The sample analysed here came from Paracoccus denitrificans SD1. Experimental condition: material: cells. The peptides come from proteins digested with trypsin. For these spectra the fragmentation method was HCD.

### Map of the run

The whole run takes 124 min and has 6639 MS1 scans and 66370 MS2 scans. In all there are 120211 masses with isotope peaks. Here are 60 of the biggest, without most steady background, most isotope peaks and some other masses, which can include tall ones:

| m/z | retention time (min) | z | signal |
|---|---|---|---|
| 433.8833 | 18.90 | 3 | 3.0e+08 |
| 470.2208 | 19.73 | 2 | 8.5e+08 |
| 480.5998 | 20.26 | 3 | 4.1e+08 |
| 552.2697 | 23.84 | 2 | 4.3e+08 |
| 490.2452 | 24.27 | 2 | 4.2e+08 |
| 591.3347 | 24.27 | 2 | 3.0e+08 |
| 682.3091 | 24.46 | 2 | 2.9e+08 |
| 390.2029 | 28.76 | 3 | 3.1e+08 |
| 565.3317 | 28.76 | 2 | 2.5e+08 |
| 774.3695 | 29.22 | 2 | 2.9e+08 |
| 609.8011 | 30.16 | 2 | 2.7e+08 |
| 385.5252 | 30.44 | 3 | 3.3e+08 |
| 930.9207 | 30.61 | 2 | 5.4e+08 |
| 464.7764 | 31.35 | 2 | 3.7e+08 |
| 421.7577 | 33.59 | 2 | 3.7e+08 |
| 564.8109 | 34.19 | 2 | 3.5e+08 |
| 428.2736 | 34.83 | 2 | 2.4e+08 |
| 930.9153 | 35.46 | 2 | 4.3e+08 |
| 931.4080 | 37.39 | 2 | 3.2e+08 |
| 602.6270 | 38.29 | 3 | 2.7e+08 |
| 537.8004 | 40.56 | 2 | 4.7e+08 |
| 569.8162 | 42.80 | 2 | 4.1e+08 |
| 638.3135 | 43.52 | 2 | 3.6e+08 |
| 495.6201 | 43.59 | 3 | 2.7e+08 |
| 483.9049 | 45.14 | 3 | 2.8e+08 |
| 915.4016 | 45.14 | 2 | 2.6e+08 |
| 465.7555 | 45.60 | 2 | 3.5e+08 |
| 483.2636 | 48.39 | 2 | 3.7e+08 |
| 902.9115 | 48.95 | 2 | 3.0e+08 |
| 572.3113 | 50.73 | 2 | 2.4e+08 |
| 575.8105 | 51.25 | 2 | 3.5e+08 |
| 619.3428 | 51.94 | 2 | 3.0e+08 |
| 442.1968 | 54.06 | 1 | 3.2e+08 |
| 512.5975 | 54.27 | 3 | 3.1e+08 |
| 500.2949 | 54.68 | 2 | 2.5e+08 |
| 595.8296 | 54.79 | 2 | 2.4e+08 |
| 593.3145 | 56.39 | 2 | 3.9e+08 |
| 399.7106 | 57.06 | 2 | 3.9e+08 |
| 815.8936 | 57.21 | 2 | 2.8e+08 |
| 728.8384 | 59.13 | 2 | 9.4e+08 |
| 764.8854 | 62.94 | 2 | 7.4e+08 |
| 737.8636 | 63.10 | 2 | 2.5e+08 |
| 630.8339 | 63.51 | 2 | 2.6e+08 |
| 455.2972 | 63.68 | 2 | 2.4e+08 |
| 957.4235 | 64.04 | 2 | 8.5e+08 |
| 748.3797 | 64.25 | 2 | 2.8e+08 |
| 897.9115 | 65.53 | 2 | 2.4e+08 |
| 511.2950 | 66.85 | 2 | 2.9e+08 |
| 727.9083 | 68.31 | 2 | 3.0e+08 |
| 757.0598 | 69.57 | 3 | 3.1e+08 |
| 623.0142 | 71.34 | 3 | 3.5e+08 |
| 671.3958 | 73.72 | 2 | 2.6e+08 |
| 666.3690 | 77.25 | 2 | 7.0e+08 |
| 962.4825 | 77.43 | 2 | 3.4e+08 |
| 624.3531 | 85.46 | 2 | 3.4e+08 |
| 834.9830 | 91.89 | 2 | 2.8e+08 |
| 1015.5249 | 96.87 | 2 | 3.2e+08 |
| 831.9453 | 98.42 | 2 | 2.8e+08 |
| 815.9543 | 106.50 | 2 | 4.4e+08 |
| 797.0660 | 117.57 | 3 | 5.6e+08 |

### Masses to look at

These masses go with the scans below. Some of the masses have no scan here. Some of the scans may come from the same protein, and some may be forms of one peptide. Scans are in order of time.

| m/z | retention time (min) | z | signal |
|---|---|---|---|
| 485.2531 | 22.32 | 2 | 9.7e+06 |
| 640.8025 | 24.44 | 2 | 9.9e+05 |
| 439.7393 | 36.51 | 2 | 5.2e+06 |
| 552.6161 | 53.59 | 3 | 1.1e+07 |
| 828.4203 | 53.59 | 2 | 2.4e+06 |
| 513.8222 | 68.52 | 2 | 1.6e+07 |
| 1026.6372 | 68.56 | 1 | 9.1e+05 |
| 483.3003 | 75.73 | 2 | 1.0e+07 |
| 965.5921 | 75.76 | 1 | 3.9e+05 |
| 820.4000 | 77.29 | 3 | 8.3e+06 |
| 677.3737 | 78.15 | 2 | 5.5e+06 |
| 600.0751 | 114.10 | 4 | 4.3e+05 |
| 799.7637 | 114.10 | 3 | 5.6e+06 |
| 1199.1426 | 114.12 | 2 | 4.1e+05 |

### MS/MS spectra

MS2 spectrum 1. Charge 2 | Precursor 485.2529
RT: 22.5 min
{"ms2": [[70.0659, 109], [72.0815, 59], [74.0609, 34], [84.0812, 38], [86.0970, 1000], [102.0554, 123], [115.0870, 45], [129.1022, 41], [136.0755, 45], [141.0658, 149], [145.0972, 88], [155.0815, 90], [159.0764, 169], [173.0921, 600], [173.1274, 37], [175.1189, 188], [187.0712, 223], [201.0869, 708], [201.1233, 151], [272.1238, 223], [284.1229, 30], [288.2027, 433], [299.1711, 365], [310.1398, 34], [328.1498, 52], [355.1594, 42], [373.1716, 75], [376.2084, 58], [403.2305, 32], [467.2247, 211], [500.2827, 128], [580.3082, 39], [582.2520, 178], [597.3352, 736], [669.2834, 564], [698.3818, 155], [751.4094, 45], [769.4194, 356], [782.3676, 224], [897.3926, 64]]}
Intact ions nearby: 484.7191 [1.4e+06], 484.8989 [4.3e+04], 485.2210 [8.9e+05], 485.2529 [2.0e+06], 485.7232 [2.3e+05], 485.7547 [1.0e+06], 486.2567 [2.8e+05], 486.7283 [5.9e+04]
Ions assigned:
P immonium 70.0659
T immonium 74.0609
L/I immonium 86.0970
E immonium 102.0554
a2 173.0921
y1 175.1189
b2 201.0869
b3 272.1238
y2 288.2027
y5^2+ 299.1711
PPD internal 310.1398
b4-H2O 355.1594
b4 373.1716
y7-H2O^2+ 376.2084
y3 403.2305
y4 500.2827
y5-NH3 580.3082
y5 597.3352
y6 698.3818
y7-H2O 751.4094
y7 769.4194
Interpretation: AEATPPDLR
Confidence: very strong
Alternative assignments: none
Source protein: Threonine--tRNA ligase (thrS, A1B0M2)
Likely co-fragmented peptide: ADLSDYER/2 at m/z 484.72, with b2 187.0712, y3 467.2247, y4 582.2520, y5 669.2834, y6 782.3676, y7 897.3926

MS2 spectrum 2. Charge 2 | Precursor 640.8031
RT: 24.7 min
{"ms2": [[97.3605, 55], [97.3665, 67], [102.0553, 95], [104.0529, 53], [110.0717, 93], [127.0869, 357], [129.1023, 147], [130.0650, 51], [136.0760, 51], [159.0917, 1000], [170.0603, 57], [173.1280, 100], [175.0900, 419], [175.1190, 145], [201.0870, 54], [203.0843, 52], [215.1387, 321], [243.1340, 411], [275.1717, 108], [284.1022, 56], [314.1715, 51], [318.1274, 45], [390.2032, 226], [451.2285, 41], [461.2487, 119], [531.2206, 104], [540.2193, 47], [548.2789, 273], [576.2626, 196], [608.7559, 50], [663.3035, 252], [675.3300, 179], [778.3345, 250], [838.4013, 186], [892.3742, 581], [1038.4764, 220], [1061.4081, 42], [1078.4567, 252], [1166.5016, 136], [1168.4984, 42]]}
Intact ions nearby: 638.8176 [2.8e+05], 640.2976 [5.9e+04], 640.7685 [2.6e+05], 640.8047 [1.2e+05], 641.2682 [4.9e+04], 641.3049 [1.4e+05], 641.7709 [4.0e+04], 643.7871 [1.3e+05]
Ions assigned:
E immonium 102.0553
y1-H2O 129.1023
Y immonium 136.0760
a2 215.1387
b2 243.1340
y3 275.1717
b3 314.1715
y4 390.2032
y6 576.2626
y7 675.3300
y8 838.4013
y10 1038.4764
Interpretation: LEAEYVGEDGAK
Confidence: very strong
Alternative assignments: none
Source protein: Threonine--tRNA ligase (thrS, A1B0M2)
Likely co-fragmented peptide: AMWNDDSASQR/2 at m/z 640.77, with y1 175.1190, b2 203.0843, y4 461.2487, y5 548.2789, y6 663.3035, y7 778.3345, y8 892.3742, y9 1078.4567

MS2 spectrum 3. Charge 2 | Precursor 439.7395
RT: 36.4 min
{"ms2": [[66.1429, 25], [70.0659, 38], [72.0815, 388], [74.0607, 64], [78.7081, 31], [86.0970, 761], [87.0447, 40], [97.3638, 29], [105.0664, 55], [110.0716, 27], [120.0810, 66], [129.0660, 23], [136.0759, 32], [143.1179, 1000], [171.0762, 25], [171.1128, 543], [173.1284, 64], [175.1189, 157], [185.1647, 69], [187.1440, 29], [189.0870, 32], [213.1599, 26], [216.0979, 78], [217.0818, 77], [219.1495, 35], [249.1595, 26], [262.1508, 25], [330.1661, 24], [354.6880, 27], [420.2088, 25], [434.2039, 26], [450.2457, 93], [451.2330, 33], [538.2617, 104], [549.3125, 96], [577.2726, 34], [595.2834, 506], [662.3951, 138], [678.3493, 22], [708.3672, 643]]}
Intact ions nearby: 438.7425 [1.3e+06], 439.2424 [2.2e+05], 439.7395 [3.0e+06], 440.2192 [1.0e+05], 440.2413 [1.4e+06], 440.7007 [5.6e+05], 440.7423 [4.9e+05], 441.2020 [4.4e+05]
Ions assigned:
V immonium 72.0815
L/I immonium 86.0970
F immonium 120.0810
a2 143.1179
b2 171.1128
y1 175.1189
VL-CO internal 185.1647
VL internal 213.1599
y6^2+ 354.6880
y3-NH3 434.2039
y3 451.2330
y4 538.2617
y5-H2O 577.2726
y5 595.2834
y6 708.3672
Interpretation: AVLGSFER
Confidence: very strong
Alternative assignments: none
Source protein: Threonine--tRNA ligase (thrS, A1B0M2)

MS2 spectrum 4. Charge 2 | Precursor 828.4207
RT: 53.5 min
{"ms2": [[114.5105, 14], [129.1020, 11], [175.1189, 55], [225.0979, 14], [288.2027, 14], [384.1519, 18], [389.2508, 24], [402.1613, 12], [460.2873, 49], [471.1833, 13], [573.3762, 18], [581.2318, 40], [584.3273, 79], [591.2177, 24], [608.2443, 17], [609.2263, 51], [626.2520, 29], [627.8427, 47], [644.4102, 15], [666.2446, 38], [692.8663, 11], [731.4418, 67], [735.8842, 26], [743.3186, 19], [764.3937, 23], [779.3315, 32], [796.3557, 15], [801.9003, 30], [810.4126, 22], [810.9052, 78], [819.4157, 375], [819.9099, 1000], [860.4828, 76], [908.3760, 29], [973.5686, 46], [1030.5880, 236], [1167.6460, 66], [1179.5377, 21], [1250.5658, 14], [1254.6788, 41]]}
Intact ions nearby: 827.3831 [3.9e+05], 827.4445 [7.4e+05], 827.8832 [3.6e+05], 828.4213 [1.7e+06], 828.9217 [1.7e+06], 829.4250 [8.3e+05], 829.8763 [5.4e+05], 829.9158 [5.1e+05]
Ions assigned:
y1 175.1189
SH internal 225.0979
y2 288.2027
b4-H2O 384.1519
y3 389.2508
b4 402.1613
y4 460.2873
b5-H2O 471.1833
y5 573.3762
y11^2+ 584.3273
b6-H2O 608.2443
b6-NH3 609.2263
b6 626.2520
y12^2+ 627.8427
y6 644.4102
b7-NH3 666.2446
y7 731.4418
y14^2+ 735.8842
y15^2+ 764.3937
b8-NH3 779.3315
b8 796.3557
parent-H2O^2+ 819.4157
parent-NH3^2+ 819.9099
y8 860.4828
b9-NH3 908.3760
y9 973.5686
y10 1030.5880
y11 1167.6460
b13-NH3 1250.5658
y12 1254.6788
Interpretation: QGSESHGLESAIATLR
Confidence: very strong
Alternative assignments: none
Source protein: Threonine--tRNA ligase (thrS, A1B0M2)

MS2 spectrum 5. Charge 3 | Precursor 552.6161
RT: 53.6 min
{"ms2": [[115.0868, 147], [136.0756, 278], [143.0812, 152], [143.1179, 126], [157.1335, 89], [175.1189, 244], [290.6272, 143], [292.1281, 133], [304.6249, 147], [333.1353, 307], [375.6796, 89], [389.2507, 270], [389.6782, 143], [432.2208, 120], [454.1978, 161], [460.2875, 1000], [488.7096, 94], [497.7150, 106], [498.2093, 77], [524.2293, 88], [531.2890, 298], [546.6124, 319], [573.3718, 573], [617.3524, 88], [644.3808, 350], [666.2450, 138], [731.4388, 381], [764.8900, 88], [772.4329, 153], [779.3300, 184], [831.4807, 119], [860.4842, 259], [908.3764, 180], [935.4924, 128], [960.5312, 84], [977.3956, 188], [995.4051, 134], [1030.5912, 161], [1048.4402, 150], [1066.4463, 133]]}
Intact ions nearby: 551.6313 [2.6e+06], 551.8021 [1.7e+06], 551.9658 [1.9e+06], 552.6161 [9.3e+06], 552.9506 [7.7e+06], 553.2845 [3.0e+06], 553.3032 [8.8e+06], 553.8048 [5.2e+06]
The same neutral mass as scan 4, at another charge and at about the same time. Shared peaks include scan 4's y1, y3, y4, y5, y7, y8 and y10.
Ions assigned:
y1 175.1189
b6-H2O^2+ 304.6249
b7-H2O^2+ 333.1353
y3 389.2507
b8-H2O^2+ 389.6782
b9-H2O^2+ 454.1978
y4 460.2875
b10-H2O^2+ 497.7150
b10-NH3^2+ 498.2093
parent-H2O^3+ 546.6124
y5 573.3718
b7-NH3 666.2450
y7 731.4388
b8-NH3 779.3300
y8 860.4842
b9-NH3 908.3764
b10-NH3 995.4051
y10 1030.5912
b11-NH3 1066.4463
Interpretation: QGSESHGLESAIATLR
Confidence: strong
Alternative assignments: none
Source protein: Threonine--tRNA ligase (thrS, A1B0M2)
Likely co-fragmented peptide: GLYQIVAGER/2 at m/z 553.30, with y4 432.2208, y5 531.2890, y7 772.4329, y8 935.4924

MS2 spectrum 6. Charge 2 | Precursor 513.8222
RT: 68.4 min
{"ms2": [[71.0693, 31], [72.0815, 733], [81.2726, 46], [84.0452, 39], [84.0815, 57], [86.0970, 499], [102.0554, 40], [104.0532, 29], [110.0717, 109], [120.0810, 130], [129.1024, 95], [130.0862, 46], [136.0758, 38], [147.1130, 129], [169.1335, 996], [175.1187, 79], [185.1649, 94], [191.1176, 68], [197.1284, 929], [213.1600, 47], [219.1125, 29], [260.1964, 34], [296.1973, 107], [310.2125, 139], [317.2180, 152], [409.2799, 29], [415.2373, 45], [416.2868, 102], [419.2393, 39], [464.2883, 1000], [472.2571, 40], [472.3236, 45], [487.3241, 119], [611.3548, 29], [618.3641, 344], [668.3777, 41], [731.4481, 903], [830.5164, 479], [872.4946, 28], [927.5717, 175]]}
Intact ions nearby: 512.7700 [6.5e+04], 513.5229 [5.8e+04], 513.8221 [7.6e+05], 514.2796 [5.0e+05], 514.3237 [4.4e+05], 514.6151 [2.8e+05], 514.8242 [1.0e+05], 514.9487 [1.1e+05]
Ions assigned:
V immonium 72.0815
K-NH3 immonium 84.0815
L/I immonium 86.0970
M immonium 104.0532
y1-H2O 129.1024
y1-NH3 130.0862
y1 147.1130
a2 169.1335
VI-CO internal 185.1649
b2 197.1284
VI internal 213.1600
y2 260.1964
b3 296.1973
PVI internal 310.2125
y3 317.2180
b4 409.2799
VIMA internal 415.2373
y4 416.2868
y9^2+ 464.2883
y5 487.3241
b6 611.3548
y6 618.3641
y7 731.4481
y8 830.5164
y9 927.5717
Interpretation: VPVIMAVGLK
Confidence: very strong
Alternative assignments: none
Source protein: Threonine--tRNA ligase (thrS, A1B0M2)

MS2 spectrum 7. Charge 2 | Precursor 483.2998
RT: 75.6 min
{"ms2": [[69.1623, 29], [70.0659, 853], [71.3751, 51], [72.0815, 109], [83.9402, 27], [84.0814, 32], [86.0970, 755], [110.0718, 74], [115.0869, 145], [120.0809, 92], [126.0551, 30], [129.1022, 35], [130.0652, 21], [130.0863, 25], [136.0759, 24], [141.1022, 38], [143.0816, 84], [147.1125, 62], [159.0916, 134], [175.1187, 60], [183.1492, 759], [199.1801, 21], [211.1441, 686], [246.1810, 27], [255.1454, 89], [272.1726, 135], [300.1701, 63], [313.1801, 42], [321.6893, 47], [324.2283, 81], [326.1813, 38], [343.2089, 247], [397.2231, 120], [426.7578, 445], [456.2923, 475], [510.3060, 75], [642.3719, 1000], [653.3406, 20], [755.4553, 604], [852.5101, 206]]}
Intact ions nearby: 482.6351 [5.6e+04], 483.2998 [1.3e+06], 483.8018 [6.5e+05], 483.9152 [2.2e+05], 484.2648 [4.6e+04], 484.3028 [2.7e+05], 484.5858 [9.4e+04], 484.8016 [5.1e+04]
Ions assigned:
P immonium 70.0659
L/I immonium 86.0970
W immonium 159.0916
y1 175.1187
a2 183.1492
b2 211.1441
y2-NH3 255.1454
y2 272.1726
LW internal 300.1701
y5-NH3^2+ 313.1801
y5^2+ 321.6893
b3 324.2283
y3-NH3 326.1813
y3 343.2089
PLW internal 397.2231
y7^2+ 426.7578
y4 456.2923
b4 510.3060
y5 642.3719
y6 755.4553
y7 852.5101
Interpretation: LPLWLAPR
Confidence: very strong
Alternative assignments: none
Source protein: Threonine--tRNA ligase (thrS, A1B0M2)

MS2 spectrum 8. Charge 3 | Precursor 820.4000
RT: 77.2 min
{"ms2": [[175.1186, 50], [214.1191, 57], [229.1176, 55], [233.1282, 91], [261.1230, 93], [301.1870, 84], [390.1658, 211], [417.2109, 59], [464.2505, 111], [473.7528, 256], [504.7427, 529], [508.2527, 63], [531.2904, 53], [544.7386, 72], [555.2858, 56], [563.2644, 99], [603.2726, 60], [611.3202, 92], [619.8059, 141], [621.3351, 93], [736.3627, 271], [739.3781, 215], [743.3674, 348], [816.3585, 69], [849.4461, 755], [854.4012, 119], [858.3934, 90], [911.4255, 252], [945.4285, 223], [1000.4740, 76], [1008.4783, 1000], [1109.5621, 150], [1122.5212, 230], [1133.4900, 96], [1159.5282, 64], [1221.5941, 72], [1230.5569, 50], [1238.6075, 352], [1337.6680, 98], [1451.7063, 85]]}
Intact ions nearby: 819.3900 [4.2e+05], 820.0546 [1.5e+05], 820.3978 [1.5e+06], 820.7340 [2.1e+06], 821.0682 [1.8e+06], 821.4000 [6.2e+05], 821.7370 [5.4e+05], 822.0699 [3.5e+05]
Ions assigned:
VN internal 214.1191
LD internal 229.1176
PY-CO internal 233.1282
PY internal 261.1230
y3 301.1870
PYE internal 390.1658
y4 464.2505
b9^2+ 473.7528
y10^2+ 504.7427
b5 508.2527
b10^2+ 555.2858
PYEVN internal 603.2726
y5 611.3202
b11^2+ 619.8059
b6 621.3351
b7 736.3627
y7 739.3781
b8 849.4461
y8 854.4012
y9 911.4255
y10 1008.4783
b10 1109.5621
y11 1122.5212
y12 1221.5941
b11 1238.6075
b12 1337.6680
b13 1451.7063
Interpretation: GAIEHLDLPYEVNPGDGAFYGPK
Confidence: very strong
Alternative assignments: none
Source protein: Threonine--tRNA ligase (thrS, A1B0M2)

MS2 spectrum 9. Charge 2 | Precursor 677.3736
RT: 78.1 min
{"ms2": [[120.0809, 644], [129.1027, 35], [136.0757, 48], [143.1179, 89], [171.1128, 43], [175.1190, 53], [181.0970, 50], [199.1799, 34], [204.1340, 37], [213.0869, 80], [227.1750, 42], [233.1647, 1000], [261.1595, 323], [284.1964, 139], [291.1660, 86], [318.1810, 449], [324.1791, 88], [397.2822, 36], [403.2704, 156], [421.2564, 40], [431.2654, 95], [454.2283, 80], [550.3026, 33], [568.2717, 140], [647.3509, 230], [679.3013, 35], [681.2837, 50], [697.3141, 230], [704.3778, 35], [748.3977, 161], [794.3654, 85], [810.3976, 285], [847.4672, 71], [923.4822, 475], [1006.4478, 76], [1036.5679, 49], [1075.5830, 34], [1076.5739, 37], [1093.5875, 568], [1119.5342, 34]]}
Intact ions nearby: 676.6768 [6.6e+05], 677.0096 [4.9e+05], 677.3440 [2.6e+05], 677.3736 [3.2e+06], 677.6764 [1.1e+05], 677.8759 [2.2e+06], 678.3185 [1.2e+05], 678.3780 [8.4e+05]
Ions assigned:
F immonium 120.0809
y1-H2O 129.1027
Y immonium 136.0757
IG-CO internal 143.1179
IG internal 171.1128
IL-CO internal 199.1799
y2 204.1340
IL internal 227.1750
a2 233.1647
b2 261.1595
IGI internal 284.1964
y3 291.1660
b3 318.1810
IGIL internal 397.2822
a4 403.2704
b4 431.2654
y4 454.2283
y5 568.2717
y6-H2O 679.3013
y6 697.3141
y7 810.3976
y8 923.4822
y9 1036.5679
y10-H2O 1075.5830
y10 1093.5875
Interpretation: FIGILIENYSGK
Confidence: very strong
Alternative assignments: none
Source protein: Threonine--tRNA ligase (thrS, A1B0M2)

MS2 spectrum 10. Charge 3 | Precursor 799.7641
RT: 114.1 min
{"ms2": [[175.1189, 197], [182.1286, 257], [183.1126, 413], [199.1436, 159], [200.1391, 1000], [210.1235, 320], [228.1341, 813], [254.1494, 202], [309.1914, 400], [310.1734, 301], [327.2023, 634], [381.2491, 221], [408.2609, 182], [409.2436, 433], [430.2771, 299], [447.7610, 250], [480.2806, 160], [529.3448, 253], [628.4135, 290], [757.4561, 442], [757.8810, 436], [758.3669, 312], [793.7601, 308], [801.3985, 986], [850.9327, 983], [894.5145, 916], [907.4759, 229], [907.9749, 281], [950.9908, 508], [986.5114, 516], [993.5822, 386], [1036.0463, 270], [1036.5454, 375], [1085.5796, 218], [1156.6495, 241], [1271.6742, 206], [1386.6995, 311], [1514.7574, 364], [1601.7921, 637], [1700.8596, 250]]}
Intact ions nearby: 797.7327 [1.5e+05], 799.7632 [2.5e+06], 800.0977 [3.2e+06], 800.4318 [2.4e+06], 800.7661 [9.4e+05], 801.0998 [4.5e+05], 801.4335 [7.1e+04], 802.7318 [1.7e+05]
Ions assigned:
y1 175.1189
VV internal 199.1436
a2 200.1391
b2-H2O 210.1235
b2 228.1341
b3-H2O 309.1914
b3-NH3 310.1734
b3 327.2023
b4-H2O 408.2609
b4-NH3 409.2436
y4 430.2771
y8^2+ 447.7610
b5-NH3 480.2806
y5 529.3448
y6 628.4135
y7 757.4561
y14^2+ 757.8810
parent-H2O^3+ 793.7601
y15^2+ 801.3985
y16^2+ 850.9327
y8 894.5145
y17^2+ 907.4759
y17^2+ isotope 907.9749
y18^2+ 950.9908
y19^2+ 986.5114
y9 993.5822
y20^2+ 1036.0463
y20^2+ isotope 1036.5454
y21^2+ 1085.5796
y10 1156.6495
y11 1271.6742
y12 1386.6995
y14 1514.7574
y15 1601.7921
y16 1700.8596
Interpretation: QVVVASIVSGADDYVHEVVAALR
Confidence: very strong
Alternative assignments: none
Source protein: Threonine--tRNA ligase (thrS, A1B0M2)

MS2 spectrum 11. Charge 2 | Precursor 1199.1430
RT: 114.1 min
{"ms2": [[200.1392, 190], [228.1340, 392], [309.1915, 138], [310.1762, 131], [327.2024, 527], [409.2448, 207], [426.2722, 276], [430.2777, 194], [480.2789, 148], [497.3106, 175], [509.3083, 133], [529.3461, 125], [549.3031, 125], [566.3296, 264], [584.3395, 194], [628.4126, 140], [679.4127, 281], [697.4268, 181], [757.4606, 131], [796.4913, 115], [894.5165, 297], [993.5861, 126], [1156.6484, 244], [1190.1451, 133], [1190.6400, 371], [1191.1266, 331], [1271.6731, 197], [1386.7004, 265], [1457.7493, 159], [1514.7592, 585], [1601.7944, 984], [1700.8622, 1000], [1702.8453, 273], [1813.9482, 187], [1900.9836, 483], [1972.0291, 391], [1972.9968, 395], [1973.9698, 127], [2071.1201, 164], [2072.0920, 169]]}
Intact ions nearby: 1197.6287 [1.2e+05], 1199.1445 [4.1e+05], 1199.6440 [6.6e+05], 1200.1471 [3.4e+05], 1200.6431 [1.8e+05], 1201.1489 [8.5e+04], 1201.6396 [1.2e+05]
Same neutral mass as scan 10, at another charge and at about the same time. Recurring here: that scan's y8, y9, y10, y11, y12, y14, y15 and y16.
Ions assigned:
a2 200.1392
b2 228.1340
b3-H2O 309.1915
b3-NH3 310.1762
b3 327.2024
b4-NH3 409.2448
b4 426.2722
y4 430.2777
b5-NH3 480.2789
b5 497.3106
y5 529.3461
b6-H2O 566.3296
b6 584.3395
y6 628.4126
b7-H2O 679.4127
b7 697.4268
y7 757.4606
b8 796.4913
y8 894.5165
y9 993.5861
y10 1156.6484
parent-H2O^2+ 1190.1451
parent-NH3^2+ 1190.6400
y11 1271.6731
y12 1386.7004
y13 1457.7493
y14 1514.7592
y15 1601.7944
y16 1700.8622
y17 1813.9482
y18 1900.9836
y19 1972.0291
Interpretation: QVVVASIVSGADDYVHEVVAALR
Confidence: very strong
Alternative assignments: none
Source protein: Threonine--tRNA ligase (thrS, A1B0M2)

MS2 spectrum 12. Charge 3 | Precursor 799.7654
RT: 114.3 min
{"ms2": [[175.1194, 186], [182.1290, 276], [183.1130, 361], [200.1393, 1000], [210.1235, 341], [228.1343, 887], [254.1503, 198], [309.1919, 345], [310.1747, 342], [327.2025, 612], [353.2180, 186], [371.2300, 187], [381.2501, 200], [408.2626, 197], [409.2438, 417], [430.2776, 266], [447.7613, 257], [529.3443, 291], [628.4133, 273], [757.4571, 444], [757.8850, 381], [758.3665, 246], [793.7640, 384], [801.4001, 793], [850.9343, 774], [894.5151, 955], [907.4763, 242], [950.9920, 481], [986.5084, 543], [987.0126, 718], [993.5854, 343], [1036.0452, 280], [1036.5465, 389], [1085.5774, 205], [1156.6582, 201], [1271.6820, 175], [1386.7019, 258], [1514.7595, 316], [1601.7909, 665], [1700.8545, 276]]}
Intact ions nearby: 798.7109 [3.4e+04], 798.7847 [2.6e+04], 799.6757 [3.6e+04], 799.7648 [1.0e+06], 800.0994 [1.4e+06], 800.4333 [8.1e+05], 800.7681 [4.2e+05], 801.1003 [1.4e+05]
Same neutral mass as scan 11, in a different charge state and at about the same time. Recurring here: that scan's y8, y9, y10, y11, y12, y14, y15 and y16.
Ions assigned:
y1 175.1194
a2 200.1393
b2-H2O 210.1235
b2 228.1343
b3-H2O 309.1919
b3-NH3 310.1747
b3 327.2025
VASI internal 371.2300
b4-H2O 408.2626
b4-NH3 409.2438
y4 430.2776
y8^2+ 447.7613
y5 529.3443
y6 628.4133
y7 757.4571
y14^2+ 757.8850
parent-H2O^3+ 793.7640
y15^2+ 801.4001
y16^2+ 850.9343
y8 894.5151
y17^2+ 907.4763
y18^2+ 950.9920
y19^2+ 986.5084
y19^2+ isotope 987.0126
y9 993.5854
y20^2+ 1036.0452
y20^2+ isotope 1036.5465
y21^2+ 1085.5774
y10 1156.6582
y11 1271.6820
y12 1386.7019
y14 1514.7595
y15 1601.7909
y16 1700.8545
Interpretation: QVVVASIVSGADDYVHEVVAALR
Confidence: very strong
Alternative assignments: none
Source protein: Threonine--tRNA ligase (thrS, A1B0M2)

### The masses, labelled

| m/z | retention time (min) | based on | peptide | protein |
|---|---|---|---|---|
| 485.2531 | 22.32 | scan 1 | AEATPPDLR | thrS |
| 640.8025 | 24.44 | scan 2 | LEAEYVGEDGAK | thrS |
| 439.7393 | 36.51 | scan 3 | AVLGSFER | thrS |
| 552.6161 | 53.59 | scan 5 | QGSESHGLESAIATLR | thrS |
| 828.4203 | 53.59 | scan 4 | QGSESHGLESAIATLR | thrS |
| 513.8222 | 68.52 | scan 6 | VPVIMAVGLK | thrS |
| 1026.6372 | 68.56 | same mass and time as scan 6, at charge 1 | VPVIMAVGLK | thrS |
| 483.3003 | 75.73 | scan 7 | LPLWLAPR | thrS |
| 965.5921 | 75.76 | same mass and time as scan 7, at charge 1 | LPLWLAPR | thrS |
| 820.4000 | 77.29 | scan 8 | GAIEHLDLPYEVNPGDGAFYGPK | thrS |
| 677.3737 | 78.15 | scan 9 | FIGILIENYSGK | thrS |
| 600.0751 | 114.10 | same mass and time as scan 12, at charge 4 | QVVVASIVSGADDYVHEVVAALR | thrS |
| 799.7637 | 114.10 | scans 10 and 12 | QVVVASIVSGADDYVHEVVAALR | thrS |
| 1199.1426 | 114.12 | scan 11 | QVVVASIVSGADDYVHEVVAALR | thrS |

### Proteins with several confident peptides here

- Scans 1, 2, 3, 4, 5, 6, 7, 8, 9, 10, 11 and 12: 9 peptides of Threonine--tRNA ligase (thrS, A1B0M2). These scans cover residues 453-475, 503-514, 523-573, 600-609 and 624-648 of its 648 residues.